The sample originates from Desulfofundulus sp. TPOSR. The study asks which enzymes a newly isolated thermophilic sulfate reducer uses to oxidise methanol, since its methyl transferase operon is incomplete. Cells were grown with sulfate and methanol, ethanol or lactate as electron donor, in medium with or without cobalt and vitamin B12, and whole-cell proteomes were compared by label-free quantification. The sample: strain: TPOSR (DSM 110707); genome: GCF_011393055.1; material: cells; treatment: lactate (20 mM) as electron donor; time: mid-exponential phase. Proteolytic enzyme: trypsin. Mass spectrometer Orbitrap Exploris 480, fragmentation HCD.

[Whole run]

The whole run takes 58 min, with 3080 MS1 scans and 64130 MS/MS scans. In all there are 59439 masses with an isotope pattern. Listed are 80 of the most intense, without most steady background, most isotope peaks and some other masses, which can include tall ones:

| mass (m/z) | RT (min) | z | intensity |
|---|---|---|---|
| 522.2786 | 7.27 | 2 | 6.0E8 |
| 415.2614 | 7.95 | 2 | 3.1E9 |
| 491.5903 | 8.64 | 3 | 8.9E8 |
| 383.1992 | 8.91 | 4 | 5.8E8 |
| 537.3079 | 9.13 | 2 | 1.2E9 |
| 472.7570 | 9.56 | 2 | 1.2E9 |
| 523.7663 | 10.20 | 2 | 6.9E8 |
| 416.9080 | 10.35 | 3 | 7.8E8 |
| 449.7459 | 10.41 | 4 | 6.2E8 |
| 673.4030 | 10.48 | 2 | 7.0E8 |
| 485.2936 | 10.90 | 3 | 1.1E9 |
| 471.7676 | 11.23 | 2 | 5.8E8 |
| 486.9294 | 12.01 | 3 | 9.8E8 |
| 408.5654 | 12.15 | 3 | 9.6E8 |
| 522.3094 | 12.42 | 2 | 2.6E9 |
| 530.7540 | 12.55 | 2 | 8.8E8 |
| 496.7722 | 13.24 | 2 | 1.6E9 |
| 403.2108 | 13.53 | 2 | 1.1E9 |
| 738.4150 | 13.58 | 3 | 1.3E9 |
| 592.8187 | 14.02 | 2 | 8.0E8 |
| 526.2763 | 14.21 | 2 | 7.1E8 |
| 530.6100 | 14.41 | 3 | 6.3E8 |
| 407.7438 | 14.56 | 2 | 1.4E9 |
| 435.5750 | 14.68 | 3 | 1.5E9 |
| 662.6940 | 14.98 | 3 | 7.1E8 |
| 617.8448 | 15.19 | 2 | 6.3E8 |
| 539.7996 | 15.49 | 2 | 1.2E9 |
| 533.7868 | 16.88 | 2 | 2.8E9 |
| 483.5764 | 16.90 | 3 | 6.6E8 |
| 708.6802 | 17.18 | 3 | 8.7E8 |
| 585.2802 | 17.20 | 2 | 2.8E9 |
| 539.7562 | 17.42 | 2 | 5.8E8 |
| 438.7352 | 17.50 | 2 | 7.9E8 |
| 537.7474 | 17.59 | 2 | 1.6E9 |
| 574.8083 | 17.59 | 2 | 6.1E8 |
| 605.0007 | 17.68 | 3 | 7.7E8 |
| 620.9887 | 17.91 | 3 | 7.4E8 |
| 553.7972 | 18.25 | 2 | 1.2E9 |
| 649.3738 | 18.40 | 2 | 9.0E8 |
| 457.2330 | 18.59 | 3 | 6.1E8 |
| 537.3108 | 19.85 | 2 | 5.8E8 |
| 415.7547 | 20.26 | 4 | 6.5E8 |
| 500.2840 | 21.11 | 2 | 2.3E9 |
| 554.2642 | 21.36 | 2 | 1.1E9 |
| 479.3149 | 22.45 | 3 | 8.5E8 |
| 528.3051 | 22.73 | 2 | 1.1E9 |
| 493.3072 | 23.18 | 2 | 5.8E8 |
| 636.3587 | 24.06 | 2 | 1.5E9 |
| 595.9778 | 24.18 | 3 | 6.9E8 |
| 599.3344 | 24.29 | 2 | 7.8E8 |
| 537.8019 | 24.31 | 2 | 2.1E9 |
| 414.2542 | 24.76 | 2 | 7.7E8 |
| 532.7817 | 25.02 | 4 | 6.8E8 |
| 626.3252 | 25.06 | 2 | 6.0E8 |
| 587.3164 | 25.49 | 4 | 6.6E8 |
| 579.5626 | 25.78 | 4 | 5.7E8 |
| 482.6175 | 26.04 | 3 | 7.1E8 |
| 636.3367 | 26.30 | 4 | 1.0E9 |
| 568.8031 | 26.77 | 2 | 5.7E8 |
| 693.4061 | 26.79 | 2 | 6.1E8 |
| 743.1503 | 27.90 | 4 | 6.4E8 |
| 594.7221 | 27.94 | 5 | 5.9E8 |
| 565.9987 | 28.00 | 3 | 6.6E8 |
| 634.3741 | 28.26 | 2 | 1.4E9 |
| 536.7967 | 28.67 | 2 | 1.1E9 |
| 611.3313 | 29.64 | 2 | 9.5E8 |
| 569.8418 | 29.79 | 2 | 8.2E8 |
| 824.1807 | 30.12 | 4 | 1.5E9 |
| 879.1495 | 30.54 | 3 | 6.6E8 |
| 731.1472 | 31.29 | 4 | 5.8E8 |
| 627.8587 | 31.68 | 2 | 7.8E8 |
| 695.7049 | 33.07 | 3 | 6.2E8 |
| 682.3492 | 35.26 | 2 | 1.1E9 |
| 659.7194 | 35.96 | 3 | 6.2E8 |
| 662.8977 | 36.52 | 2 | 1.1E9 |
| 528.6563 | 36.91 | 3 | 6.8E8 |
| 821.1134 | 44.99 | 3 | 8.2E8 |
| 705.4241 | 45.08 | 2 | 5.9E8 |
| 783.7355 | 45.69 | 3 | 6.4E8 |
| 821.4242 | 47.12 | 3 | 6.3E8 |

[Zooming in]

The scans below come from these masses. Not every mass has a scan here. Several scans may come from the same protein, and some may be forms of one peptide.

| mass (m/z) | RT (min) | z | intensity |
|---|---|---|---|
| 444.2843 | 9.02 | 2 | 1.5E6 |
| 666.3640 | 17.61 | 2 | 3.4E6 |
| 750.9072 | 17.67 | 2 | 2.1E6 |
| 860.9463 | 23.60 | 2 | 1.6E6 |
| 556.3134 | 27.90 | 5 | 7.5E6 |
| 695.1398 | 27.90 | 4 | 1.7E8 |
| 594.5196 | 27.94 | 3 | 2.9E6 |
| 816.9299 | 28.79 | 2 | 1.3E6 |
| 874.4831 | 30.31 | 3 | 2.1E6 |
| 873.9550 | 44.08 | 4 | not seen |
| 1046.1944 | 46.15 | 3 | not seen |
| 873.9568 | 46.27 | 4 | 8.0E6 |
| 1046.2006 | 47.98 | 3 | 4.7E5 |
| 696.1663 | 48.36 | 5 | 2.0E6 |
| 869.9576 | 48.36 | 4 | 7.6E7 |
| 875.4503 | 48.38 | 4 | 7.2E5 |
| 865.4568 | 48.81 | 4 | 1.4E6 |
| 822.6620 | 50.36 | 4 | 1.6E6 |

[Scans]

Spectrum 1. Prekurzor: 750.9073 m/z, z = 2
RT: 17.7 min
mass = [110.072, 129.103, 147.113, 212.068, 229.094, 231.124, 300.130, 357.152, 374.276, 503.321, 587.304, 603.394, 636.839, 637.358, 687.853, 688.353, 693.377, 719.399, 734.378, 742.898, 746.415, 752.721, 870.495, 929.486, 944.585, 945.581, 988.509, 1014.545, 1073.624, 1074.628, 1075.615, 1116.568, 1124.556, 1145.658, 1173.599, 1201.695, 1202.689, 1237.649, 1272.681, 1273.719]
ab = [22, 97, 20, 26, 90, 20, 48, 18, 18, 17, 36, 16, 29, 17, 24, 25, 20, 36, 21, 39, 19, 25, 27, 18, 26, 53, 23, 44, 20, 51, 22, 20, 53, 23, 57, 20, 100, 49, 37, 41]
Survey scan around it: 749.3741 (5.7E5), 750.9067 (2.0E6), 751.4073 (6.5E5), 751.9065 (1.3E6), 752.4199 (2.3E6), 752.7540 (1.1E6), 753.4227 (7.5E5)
Matched peaks: y1-H2O at 129.103, b2 at 229.094, b3 at 300.130, b2-NH3 at 212.068, y9 at 944.585, y12 at 1201.695, y1 at 147.113, y10 at 1073.624, b4 at 357.152, y3 at 374.276, y4 at 503.321
Top candidate: NNAGAEGSVVVEKVK, probability 0.99
Source protein: Chaperonin GroEL (groEL, A0A1M6E6S5, Desulfofundulus thermosubterraneus)

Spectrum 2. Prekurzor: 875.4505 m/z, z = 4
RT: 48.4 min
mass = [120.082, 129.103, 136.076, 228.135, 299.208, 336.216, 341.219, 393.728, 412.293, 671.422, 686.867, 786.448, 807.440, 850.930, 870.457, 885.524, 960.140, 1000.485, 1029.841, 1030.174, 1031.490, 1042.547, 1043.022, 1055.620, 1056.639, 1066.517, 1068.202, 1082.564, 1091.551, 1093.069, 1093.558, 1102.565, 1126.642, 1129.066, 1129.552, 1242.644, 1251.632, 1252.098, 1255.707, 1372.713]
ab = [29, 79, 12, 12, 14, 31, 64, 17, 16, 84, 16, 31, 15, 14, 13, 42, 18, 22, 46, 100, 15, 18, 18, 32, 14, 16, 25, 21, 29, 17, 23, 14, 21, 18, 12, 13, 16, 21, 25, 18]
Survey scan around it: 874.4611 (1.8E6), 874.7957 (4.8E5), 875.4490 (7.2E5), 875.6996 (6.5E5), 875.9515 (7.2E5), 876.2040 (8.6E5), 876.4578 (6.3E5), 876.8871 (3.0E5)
Matched peaks: y29³⁺ isotope at 1030.174, y6 at 671.422, int(AGIV) at 341.219, y29³⁺ at 1029.841, y8 at 885.524, y10 at 1055.620, y7 at 786.448, y6²⁺ at 336.216, F immonium at 120.082, y12 at 1255.707, b19²⁺ at 1000.485, y7²⁺ at 393.728, b4 at 412.293, y15²⁺ at 807.440, b3 at 299.208, Y immonium at 136.076
Top candidate: VKALPDGMGFNALTGEYVNMIEAGIVDPAKVTR + a sodium ion in place of a proton (+21.982 Da) (site open), probability 0.40
Source protein: Chaperonin GroEL (groEL, A0A1M6E6S5, Desulfofundulus thermosubterraneus), if the peptide is right

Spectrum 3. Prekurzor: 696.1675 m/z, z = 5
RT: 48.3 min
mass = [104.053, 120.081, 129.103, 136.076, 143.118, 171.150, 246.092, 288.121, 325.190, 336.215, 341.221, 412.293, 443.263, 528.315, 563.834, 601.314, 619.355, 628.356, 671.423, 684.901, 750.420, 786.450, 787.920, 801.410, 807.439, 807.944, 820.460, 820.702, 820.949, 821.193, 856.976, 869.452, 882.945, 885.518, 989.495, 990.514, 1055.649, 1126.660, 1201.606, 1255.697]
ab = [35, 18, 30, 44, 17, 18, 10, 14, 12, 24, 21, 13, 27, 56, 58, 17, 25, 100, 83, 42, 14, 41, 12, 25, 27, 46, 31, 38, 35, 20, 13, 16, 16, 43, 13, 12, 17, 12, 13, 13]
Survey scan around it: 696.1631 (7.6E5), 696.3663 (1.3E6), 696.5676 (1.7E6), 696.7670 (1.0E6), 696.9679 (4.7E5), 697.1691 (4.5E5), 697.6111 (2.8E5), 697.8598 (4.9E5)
Matched peaks: y12²⁺ at 628.356, y6 at 671.423, y11²⁺ at 563.834, y10²⁺ at 528.315, y15²⁺ isotope at 807.944, Y immonium at 136.076, y8 at 885.518, y13²⁺ at 684.901, y7 at 786.450, M immonium at 104.053, y15²⁺ at 807.439, y8²⁺ at 443.263, b16²⁺ at 801.410, y12-H2O²⁺ at 619.355, y6²⁺ at 336.215, int(AGIV) at 341.221, F immonium at 120.081, b12²⁺ at 601.314, b17²⁺ at 882.945, b9 at 869.452, y14²⁺ at 750.420, int(TGE) at 288.121, b19²⁺ at 989.495, b4 at 412.293, y16²⁺ at 856.976, y12 at 1255.697, b12 at 1201.606, y11 at 1126.660, int(NM) at 246.092
Top candidate: VKALPDGMGFNALTGEYVNMIEAGIVDPAKVTR, probability 0.90
Source protein: Chaperonin GroEL (groEL, A0A1M6E6S5, Desulfofundulus thermosubterraneus)

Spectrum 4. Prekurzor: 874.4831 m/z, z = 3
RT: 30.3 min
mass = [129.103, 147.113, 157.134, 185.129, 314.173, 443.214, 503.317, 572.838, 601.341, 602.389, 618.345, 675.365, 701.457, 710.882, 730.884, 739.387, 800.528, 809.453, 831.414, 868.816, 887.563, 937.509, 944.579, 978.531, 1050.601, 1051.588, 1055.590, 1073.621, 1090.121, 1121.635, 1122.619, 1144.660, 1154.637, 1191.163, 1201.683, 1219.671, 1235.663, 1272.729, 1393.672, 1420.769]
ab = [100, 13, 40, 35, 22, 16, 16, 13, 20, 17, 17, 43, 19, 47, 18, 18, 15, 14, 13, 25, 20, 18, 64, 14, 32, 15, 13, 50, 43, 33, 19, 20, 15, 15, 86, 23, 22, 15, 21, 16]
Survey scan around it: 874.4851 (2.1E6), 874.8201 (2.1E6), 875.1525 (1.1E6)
Against scan 1, this peptide measures about 1120.63 Da heavier. Recurring here: that scan's y1, y4, y9, y10 and y12. Shifted by that mass: scan 1's b3 to 1420.769 (b13 here).
Matched peaks: y1-H2O at 129.103, y12 at 1201.683, y9 at 944.579, y10 at 1073.621, b13²⁺ at 710.882, b12²⁺ at 675.365, y21²⁺ at 1090.121, a2 at 157.134, b2 at 185.129, b10 at 1121.635, b9 at 1050.601, parent-NH3³⁺ at 868.816, b11 at 1235.663, b3 at 314.173, y8 at 887.563, y12²⁺ at 601.341, y11 at 1144.660, y6 at 701.457, b14²⁺ at 739.387, b14-NH3²⁺ at 730.884, b8 at 937.509, y5 at 602.389, b11²⁺ at 618.345, b4 at 443.214, y4 at 503.317, b13 at 1420.769, y13 at 1272.729, y22²⁺ at 1154.637, y7 at 800.528, b7 at 809.453, y11²⁺ at 572.838, y1 at 147.113
Top candidate: ALEEPLRQIANNAGAEGSVVVEKVK, probability 0.99
Source protein: Chaperonin GroEL (groEL, A0A1M6E6S5, Desulfofundulus thermosubterraneus)

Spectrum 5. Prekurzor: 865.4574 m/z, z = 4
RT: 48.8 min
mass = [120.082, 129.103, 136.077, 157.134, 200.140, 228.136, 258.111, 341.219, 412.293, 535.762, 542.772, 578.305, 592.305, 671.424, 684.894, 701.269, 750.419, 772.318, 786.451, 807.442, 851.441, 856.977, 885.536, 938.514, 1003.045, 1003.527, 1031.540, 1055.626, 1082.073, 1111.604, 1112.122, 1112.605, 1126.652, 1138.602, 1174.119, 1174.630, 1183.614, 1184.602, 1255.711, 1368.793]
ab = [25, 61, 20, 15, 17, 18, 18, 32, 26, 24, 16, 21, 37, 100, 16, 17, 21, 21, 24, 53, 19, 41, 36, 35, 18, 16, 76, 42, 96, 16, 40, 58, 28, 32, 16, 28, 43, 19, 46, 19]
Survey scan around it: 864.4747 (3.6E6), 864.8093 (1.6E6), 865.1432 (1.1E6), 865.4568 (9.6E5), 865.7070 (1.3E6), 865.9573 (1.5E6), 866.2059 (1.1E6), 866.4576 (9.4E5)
Relative to scan 3, this peptide measures about 18.00 Da lighter. Shared peaks include scan 3's y7, y8, y11, y12, y13²⁺, y14²⁺, y15²⁺ and y16²⁺. Moved by the same mass, divided by the ion's charge: scan 3's b9 to 851.441, b12 to 1183.614, b12²⁺ to 592.305.
Matched peaks: y6 at 671.424, y20²⁺ at 1082.073, y19²⁺ at 1031.540, y15²⁺ at 807.442, y12 at 1255.711, b12 at 1183.614, y10 at 1055.626, y16²⁺ at 856.977, b12²⁺ at 592.305, y8 at 885.536, y17²⁺ at 938.514, int(AGIV) at 341.219, y21²⁺ at 1138.602, y11 at 1126.652, y22²⁺ isotope at 1174.630, b4 at 412.293, F immonium at 120.082, y7 at 786.451, y14²⁺ at 750.419, Y immonium at 136.077, b9 at 851.441, y13 at 1368.793, y18²⁺ at 1003.045, int(EAG) at 258.111, int(KA) at 200.140, y13²⁺ at 684.894, y22²⁺ at 1174.119
Top candidate: VKALPD[Dehydrated]GMGFNALTGEYVNMIEAGIVDPAKVTR, probability 0.80
Source protein: Chaperonin GroEL (groEL, A0A1M6E6S5, Desulfofundulus thermosubterraneus), if the peptide is right

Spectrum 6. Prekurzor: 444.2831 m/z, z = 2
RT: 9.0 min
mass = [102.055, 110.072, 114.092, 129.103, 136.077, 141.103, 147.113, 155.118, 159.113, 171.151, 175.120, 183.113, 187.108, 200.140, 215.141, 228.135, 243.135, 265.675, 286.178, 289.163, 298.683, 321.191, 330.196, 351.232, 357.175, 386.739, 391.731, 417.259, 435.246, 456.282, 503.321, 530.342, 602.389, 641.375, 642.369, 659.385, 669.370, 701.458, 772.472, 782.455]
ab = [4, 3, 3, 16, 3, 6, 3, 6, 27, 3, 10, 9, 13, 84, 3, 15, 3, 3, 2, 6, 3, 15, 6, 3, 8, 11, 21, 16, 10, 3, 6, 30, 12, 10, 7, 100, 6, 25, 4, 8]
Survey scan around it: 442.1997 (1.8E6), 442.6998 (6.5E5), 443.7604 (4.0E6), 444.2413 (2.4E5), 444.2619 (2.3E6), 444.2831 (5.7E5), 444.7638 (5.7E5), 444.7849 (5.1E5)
Relative to scan 4, this peptide measures about 1733.88 Da lighter. The peaks in common include that scan's y1, y4, y5 and y6.
Matched peaks: a2 at 159.113, y6 at 701.458, y1-H2O at 129.103, b2 at 187.108, y5 at 602.389, y4 at 503.321, E immonium at 102.055, y1 at 147.113, y6²⁺ at 351.232, b3 at 286.178
Top candidate: SVVVEKVK, probability 0.99
Source protein: Chaperonin GroEL (groEL, A0A1M6E6S5, Desulfofundulus thermosubterraneus)

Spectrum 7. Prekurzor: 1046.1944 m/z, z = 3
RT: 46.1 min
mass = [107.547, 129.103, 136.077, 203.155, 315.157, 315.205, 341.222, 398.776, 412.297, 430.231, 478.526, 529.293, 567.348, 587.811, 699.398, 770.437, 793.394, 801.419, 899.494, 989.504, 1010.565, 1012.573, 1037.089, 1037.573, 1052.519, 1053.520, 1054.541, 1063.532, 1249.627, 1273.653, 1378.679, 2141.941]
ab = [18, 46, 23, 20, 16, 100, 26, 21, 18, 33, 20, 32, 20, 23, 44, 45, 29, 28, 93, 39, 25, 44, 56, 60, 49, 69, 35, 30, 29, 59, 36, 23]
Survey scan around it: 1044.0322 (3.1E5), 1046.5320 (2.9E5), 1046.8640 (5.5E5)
Against scan 3, this peptide measures about 340.24 Da lighter. Recurring here: scan 3's b4, b16²⁺ and b19²⁺.
Matched peaks: y3 at 315.205, y9 at 899.494, y12 at 1273.653, y20-NH3²⁺ at 1052.519, y1-H2O at 129.103, y8 at 770.437, y7 at 699.398, y10 at 1012.573, b19²⁺ at 989.504, y4 at 430.231, y5 at 529.293, b16²⁺ at 801.419, int(AGIV) at 341.222, Y immonium at 136.077, b4 at 412.297
Top candidate: VKALPDGMGFNALTGEYVNM[Oxidation]IEAGIVDPAK, probability 0.90
Source protein: Chaperonin GroEL (groEL, A0A1M6E6S5, Desulfofundulus thermosubterraneus)

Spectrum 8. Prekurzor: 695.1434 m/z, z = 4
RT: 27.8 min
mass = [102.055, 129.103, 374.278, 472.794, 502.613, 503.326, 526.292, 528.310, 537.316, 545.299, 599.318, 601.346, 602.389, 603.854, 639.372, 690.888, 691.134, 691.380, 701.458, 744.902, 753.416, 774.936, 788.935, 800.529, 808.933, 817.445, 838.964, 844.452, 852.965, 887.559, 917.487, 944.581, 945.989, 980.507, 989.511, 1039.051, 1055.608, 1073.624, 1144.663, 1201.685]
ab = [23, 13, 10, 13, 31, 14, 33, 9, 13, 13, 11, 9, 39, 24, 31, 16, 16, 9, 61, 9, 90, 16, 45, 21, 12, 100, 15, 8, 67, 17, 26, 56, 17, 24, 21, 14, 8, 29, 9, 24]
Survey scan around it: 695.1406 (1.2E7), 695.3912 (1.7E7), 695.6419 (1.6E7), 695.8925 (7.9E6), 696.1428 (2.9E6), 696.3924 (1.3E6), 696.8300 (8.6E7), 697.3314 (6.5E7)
Against scan 4, the neutral mass is about 156.12 Da heavier. Shared peaks include scan 4's y6, y7, y8, y9, y10, y11, y12 and y12²⁺. Moved by the same mass, divided by the ion's charge: that scan's b4 to 599.318 (b5 here), b12²⁺ to 753.416 (b13²⁺ here), b13²⁺ to 788.935 (b14²⁺ here), b14²⁺ to 817.445 (b15²⁺ here).
Matched peaks: b15²⁺ at 817.445, b13²⁺ at 753.416, b16²⁺ at 852.965, y6 at 701.458, y9 at 944.581, b14²⁺ at 788.935, y5 at 602.389, b14³⁺ at 526.292, b13³⁺ at 502.613, b11²⁺ at 639.372, y10 at 1073.624, b17²⁺ at 917.487, b10²⁺ at 603.854, y12 at 1201.685, b19-H2O²⁺ at 980.507, E immonium at 102.055, y7 at 800.529, b19²⁺ at 989.511, y8 at 887.559, b18²⁺ at 945.989, parent-NH3⁴⁺ at 690.888, parent-NH3⁴⁺ isotope at 691.134, y4 at 503.326, b20²⁺ at 1039.051, y9²⁺ at 472.794, b15³⁺ at 545.299, y1-H2O at 129.103, y10²⁺ at 537.316, b15-NH3²⁺ at 808.933, b5 at 599.318, y3 at 374.278, y12²⁺ at 601.346, y10-H2O²⁺ at 528.310, parent-NH3⁴⁺ 2nd isotope at 691.380, y11 at 1144.663, b13-NH3²⁺ at 744.902, y10-H2O at 1055.608, b16-NH3²⁺ at 844.452
Top candidate: RALEEPLRQIANNAGAEGSVVVEKVK, probability 0.99
Source protein: Chaperonin GroEL (groEL, A0A1M6E6S5, Desulfofundulus thermosubterraneus)

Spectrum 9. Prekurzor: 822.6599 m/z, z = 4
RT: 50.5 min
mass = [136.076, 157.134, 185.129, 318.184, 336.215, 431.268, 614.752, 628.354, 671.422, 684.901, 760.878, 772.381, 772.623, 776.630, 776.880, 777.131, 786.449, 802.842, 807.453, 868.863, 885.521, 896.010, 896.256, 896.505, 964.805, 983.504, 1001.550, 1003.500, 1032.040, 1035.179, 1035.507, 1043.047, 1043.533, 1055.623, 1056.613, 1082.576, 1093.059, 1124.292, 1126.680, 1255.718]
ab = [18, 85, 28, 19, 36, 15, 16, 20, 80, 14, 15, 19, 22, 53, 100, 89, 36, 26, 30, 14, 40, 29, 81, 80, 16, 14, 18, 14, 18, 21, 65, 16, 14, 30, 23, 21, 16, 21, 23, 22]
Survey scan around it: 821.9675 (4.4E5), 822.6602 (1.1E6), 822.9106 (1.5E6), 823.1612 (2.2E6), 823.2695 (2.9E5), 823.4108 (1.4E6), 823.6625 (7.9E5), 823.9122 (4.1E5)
Matched peaks: y29⁴⁺ isotope at 776.880, y29⁴⁺ 2nd isotope at 777.131, a2 at 157.134, y6 at 671.422, y29³⁺ isotope at 1035.507, y29⁴⁺ at 776.630, y8 at 885.521, y6²⁺ at 336.215, y7 at 786.449, y15²⁺ at 807.453, y10 at 1055.623, b2 at 185.129, y11 at 1126.680, y12 at 1255.718, y29³⁺ at 1035.179, y12²⁺ at 628.354, Y immonium at 136.076, y20²⁺ at 1093.059, y13²⁺ at 684.901
Top candidate: ALPDGM[Oxidation]GFNALTGEYVNMIEAGIVDPAKVTR with a sodium ion in place of a proton (+21.982 Da); the site is not settled, probability 0.35
Source protein: Chaperonin GroEL (groEL, A0A1M6E6S5, Desulfofundulus thermosubterraneus), if the peptide is right

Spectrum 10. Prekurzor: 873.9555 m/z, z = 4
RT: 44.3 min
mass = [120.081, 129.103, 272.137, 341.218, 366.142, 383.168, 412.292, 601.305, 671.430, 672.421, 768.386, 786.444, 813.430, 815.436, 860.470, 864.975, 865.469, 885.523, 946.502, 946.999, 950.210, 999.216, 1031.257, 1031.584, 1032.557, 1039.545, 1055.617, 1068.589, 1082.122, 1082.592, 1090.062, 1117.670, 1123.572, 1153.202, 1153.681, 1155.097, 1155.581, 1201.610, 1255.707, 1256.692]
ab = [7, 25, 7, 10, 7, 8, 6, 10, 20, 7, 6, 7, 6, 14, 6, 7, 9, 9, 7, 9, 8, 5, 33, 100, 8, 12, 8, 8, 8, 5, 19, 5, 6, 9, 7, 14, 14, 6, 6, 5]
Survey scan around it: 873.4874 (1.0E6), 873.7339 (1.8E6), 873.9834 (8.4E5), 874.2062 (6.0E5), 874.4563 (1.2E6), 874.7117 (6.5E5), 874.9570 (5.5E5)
Compared with scan 3, this peptide measures about 15.99 Da heavier. Shared peaks include that scan's b4, b12, b12²⁺, y6, y7, y8 and y12. Shifted by that mass, divided by the ion's charge: scan 3's y15²⁺ to 815.436, y16²⁺ to 864.975.
Matched peaks: y6 at 671.430, y20²⁺ at 1090.062, y15²⁺ at 815.436, y19²⁺ at 1039.545, b12²⁺ at 601.305, int(AGIV) at 341.218, y8 at 885.523, y17²⁺ isotope at 946.999, y10 at 1055.617, F immonium at 120.081, y16²⁺ at 864.975, y7 at 786.444, y17²⁺ at 946.502, b4 at 412.292, b12 at 1201.610, y12 at 1255.707
Top candidate: VKALPDGMGFNALTGEYVNM[Oxidation]IEAGIVDPAKVTR, probability 0.90
Source protein: Chaperonin GroEL (groEL, A0A1M6E6S5, Desulfofundulus thermosubterraneus)

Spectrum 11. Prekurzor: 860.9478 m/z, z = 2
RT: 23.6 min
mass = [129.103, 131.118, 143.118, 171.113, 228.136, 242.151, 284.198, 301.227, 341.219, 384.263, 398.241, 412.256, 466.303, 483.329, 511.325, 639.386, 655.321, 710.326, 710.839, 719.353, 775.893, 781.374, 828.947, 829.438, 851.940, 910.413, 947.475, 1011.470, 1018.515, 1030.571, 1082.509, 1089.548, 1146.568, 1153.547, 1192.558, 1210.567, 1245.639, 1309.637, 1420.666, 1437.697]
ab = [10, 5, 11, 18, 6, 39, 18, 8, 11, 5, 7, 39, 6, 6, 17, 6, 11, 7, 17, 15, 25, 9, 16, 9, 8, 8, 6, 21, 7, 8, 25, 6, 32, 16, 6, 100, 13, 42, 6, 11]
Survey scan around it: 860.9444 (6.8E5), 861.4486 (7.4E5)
Matched peaks: y11 at 1210.567, y12 at 1309.637, int(IQ) at 242.151, b4 at 412.256, y11-CH4SO at 1146.568, y14²⁺ at 775.893, y9 at 1082.509, y8 at 1011.470, b3 at 284.198, b2 at 171.113, b5 at 511.325, y13-NH3²⁺ at 710.839, y10 at 1153.547, parent-CH4SO²⁺ at 828.947, y13²⁺ at 719.353, y12-CH4SO at 1245.639, y12²⁺ at 655.321, y13 at 1437.697, int(VIQ) at 341.219, a2 at 143.118, y1-H2O at 129.103, y6 at 781.374, parent-H2O²⁺ at 851.940, y7 at 910.413, y9-CH4SO at 1018.515, int(IQVG) at 398.241, y11-H2O at 1192.558, b7 at 639.386, y8-CH4SO at 947.475, y13-NH3 at 1420.666, int(QV) at 228.136, a5 at 483.329, y10-CH4SO at 1089.548, a4 at 384.263
Top candidate: AVIQVGAATETEM[Oxidation]KEK, probability 0.99
Source protein: Chaperonin GroEL (groEL, A0A1M6E6S5, Desulfofundulus thermosubterraneus)

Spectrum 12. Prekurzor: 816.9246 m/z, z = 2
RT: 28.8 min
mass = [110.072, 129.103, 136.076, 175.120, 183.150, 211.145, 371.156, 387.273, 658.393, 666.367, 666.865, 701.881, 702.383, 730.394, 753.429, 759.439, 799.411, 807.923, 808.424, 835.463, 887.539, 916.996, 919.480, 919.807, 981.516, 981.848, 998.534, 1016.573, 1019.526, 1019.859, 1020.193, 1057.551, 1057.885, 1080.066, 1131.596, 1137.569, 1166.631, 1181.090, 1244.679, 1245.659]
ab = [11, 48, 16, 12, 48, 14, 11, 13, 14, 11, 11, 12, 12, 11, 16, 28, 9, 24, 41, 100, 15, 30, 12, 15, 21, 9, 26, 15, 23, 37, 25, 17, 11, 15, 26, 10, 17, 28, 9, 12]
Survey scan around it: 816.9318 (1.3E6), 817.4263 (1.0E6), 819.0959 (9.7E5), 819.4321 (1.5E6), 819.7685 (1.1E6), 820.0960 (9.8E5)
Matched peaks: parent-NH3²⁺ at 808.424, y7 at 759.439, y10 at 1131.596, parent-H2O²⁺ at 807.923, y9 at 1016.573, y8 at 887.539, y6 at 658.393, y3 at 387.273, y1 at 175.120, y13²⁺ isotope at 702.383, y13²⁺ at 701.881, b4-H2O at 371.156, y12²⁺ isotope at 666.865, y12²⁺ at 666.367, y11 at 1244.679
Top candidate: ETASLDEKTGVDIVR, probability 0.99
Source protein: Chaperonin GroEL (groEL, A0A1M6E6S5, Desulfofundulus thermosubterraneus)

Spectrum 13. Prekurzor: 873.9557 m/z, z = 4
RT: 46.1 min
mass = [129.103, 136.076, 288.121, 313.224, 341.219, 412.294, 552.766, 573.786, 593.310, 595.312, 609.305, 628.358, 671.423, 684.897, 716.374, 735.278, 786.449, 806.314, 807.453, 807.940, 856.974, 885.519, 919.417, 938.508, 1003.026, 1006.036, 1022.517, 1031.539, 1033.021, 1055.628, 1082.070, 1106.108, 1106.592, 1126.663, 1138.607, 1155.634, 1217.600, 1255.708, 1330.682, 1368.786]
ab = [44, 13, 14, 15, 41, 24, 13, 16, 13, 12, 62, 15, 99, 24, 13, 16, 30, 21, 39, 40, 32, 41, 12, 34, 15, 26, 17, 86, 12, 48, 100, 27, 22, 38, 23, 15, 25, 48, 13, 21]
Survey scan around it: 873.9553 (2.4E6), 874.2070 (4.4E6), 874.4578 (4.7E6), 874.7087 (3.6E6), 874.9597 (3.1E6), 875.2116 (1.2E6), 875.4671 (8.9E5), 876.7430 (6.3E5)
The same precursor as scan 10, but 2 min later. A modification may sit on another residue here, which would move the fragments between the two sites. Recurring here: that scan's b4, y6, y7, y8, y10 and y12.
Matched peaks: y20²⁺ at 1082.070, y6 at 671.423, y19²⁺ at 1031.539, b12²⁺ at 609.305, y10 at 1055.628, y12 at 1255.708, int(AGIV) at 341.219, y8 at 885.519, y11 at 1126.663, y17²⁺ at 938.508, y16²⁺ at 856.974, y7 at 786.449, b12 at 1217.600, y13²⁺ at 684.897, b4 at 412.294, y21²⁺ at 1138.607, y13 at 1368.786, b11²⁺ at 573.786, int(KAL) at 313.224, y12²⁺ at 628.358, y18²⁺ at 1003.026, int(TGE) at 288.121, b14²⁺ at 716.374, Y immonium at 136.076, b13 at 1330.682
Top candidate: VKALPDGM[Oxidation]GFNALTGEYVNMIEAGIVDPAKVTR, probability 0.98
Source protein: Chaperonin GroEL (groEL, A0A1M6E6S5, Desulfofundulus thermosubterraneus)

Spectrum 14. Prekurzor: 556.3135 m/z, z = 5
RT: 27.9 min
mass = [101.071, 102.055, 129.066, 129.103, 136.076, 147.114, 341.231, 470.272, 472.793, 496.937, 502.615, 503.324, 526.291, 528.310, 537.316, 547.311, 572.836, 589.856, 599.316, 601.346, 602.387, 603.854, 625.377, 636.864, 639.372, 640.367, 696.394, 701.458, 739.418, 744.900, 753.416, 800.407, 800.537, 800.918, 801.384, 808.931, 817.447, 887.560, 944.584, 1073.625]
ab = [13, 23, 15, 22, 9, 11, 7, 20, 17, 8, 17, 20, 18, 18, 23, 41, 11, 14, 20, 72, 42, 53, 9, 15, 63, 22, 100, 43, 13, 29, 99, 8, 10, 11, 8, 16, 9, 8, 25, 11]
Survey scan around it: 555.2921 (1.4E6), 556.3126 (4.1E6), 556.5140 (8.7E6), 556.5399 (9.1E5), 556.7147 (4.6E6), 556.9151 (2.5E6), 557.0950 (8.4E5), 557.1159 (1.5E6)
Same neutral mass as scan 8, at another charge and at about the same time. The peaks in common include that scan's y5, y6, y8, y9, y9²⁺, y10, y10²⁺ and y12²⁺.
Matched peaks: b12²⁺ at 696.394, b13²⁺ at 753.416, y12²⁺ at 601.346, b11²⁺ at 639.372, b10²⁺ at 603.854, y6 at 701.458, y5 at 602.387, b9²⁺ at 547.311, b13-NH3²⁺ at 744.900, y9 at 944.584, E immonium at 102.055, y10²⁺ at 537.316, y1-H2O at 129.103, y4 at 503.324, b4 at 470.272, b5 at 599.316, b14³⁺ at 526.291, y10-H2O²⁺ at 528.310, b13³⁺ at 502.615, y9²⁺ at 472.793, b15-NH3²⁺ at 808.931, int(AG) at 129.066, y13²⁺ at 636.864, Q immonium at 101.071, y11²⁺ at 572.836, y10 at 1073.625, y1 at 147.114, b15²⁺ at 817.447, y8 at 887.560, b3 at 341.231
Top candidate: RALEEPLRQIANNAGAEGSVVVEKVK, probability 0.99
Source protein: Chaperonin GroEL (groEL, A0A1M6E6S5, Desulfofundulus thermosubterraneus)

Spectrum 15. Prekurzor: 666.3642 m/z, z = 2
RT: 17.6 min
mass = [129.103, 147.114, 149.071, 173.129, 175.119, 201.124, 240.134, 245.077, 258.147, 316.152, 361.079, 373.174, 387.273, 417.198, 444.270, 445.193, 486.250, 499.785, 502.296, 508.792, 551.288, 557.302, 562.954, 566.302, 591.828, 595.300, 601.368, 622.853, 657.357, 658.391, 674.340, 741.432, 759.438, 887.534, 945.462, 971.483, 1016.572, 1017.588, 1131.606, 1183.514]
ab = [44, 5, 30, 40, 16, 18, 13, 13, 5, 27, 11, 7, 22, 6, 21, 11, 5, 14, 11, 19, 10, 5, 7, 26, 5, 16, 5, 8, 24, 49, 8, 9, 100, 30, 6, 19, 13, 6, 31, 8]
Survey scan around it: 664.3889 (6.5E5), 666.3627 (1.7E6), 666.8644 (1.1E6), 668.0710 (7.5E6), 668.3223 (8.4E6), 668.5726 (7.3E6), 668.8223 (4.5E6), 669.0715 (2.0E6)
Relative to scan 12, this peptide measures about 301.12 Da lighter. The peaks in common include scan 12's y1, y3, y6, y7, y8, y9 and y10.
Matched peaks: y7 at 759.438, y6 at 658.391, a2 at 173.129, y10 at 1131.606, y8 at 887.534, b3 at 316.152, y10²⁺ at 566.302, parent-H2O²⁺ at 657.357, y3 at 387.273, y8²⁺ at 444.270, y9²⁺ at 508.792, b2 at 201.124, y1 at 175.119, y9-H2O²⁺ at 499.785, int(EK-H2O) at 240.134, y9 at 1016.572, int(DE) at 245.077, b4 at 445.193, y4 at 502.296, y7-H2O at 741.432, y11²⁺ at 622.853, b6 at 674.340, int(DEK) at 373.174, a4 at 417.198, b9 at 945.462, int(EK) at 258.147, y5 at 601.368, y10-H2O²⁺ at 557.302
Top candidate: SLDEKTGVDIVR, probability 0.99
Source protein: Chaperonin GroEL (groEL, A0A1M6E6S5, Desulfofundulus thermosubterraneus)

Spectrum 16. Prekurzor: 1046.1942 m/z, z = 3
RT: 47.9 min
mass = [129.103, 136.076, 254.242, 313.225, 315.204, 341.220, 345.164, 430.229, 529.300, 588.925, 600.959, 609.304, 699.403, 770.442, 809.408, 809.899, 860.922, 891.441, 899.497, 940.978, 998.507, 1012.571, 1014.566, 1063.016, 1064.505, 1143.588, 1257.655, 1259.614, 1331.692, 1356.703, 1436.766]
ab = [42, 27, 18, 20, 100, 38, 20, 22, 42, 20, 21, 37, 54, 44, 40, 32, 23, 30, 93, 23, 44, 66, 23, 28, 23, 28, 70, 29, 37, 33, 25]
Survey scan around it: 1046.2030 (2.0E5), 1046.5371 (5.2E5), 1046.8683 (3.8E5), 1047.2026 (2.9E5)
The same precursor as scan 7, but 2 min later. A modification may sit on another residue here, which would move the fragments between the two sites. Recurring here: scan 7's y3, y4, y5, y7, y8, y9 and y10.
Matched peaks: y3 at 315.204, y9 at 899.497, y12 at 1257.655, y10 at 1012.571, y7 at 699.403, y8 at 770.442, y5 at 529.300, y1-H2O at 129.103, b16²⁺ at 809.408, int(AGIV) at 341.220, b12²⁺ at 609.304, y13 at 1356.703, y11 at 1143.588, b20²⁺ at 1063.016, Y immonium at 136.076, y4 at 430.229, int(KAL) at 313.225
Top candidate: VKALPDGM[Oxidation]GFNALTGEYVNMIEAGIVDPAK, probability 0.90
Source protein: Chaperonin GroEL (groEL, A0A1M6E6S5, Desulfofundulus thermosubterraneus)

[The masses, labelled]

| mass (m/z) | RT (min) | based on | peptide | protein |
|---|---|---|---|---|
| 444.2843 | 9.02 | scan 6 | SVVVEKVK | groEL |
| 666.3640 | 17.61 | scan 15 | SLDEKTGVDIVR | groEL |
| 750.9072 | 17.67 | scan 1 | NNAGAEGSVVVEKVK | groEL |
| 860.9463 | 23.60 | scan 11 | AVIQVGAATETEM[Oxidation]KEK | groEL |
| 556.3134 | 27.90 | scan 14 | RALEEPLRQIANNAGAEGSVVVEKVK | groEL |
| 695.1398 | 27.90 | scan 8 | RALEEPLRQIANNAGAEGSVVVEKVK | groEL |
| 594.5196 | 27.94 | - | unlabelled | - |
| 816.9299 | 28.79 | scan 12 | ETASLDEKTGVDIVR | groEL |
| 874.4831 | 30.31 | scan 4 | ALEEPLRQIANNAGAEGSVVVEKVK | groEL |
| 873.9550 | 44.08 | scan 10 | VKALPDGMGFNALTGEYVNM[Oxidation]IEAGIVDPAKVTR | groEL |
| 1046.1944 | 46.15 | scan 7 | VKALPDGMGFNALTGEYVNM[Oxidation]IEAGIVDPAK | groEL |
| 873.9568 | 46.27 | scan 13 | VKALPDGM[Oxidation]GFNALTGEYVNMIEAGIVDPAKVTR | groEL |
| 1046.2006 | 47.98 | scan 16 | VKALPDGM[Oxidation]GFNALTGEYVNMIEAGIVDPAK | groEL |
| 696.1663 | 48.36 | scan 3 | VKALPDGMGFNALTGEYVNMIEAGIVDPAKVTR | groEL |
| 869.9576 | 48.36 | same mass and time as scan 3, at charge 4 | VKALPDGMGFNALTGEYVNMIEAGIVDPAKVTR | groEL |
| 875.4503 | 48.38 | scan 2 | VKALPDGMGFNALTGEYVNMIEAGIVDPAKVTR with a sodium ion in place of a proton (+21.982 Da) (unlocalised) (only a guess) | groEL, if the peptide is right |
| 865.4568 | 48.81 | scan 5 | VKALPD[Dehydrated]GMGFNALTGEYVNMIEAGIVDPAKVTR (uncertain) | groEL, if the peptide is right |
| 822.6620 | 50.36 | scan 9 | ALPDGM[Oxidation]GFNALTGEYVNMIEAGIVDPAKVTR and a sodium ion in place of a proton (+21.982 Da), position not fixed by the fragments (only a guess) | groEL, if the peptide is right |

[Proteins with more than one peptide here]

- Scans 1, 3, 4, 6, 7, 8, 10, 11, 12, 13, 14, 15 and 16: 9 peptides of Chaperonin GroEL (groEL, A0A1M6E6S5, Desulfofundulus thermosubterraneus). These scans cover residues 376-391 and 429-500 of its 539 residues. Scans 2, 5 and 9 may belong here too.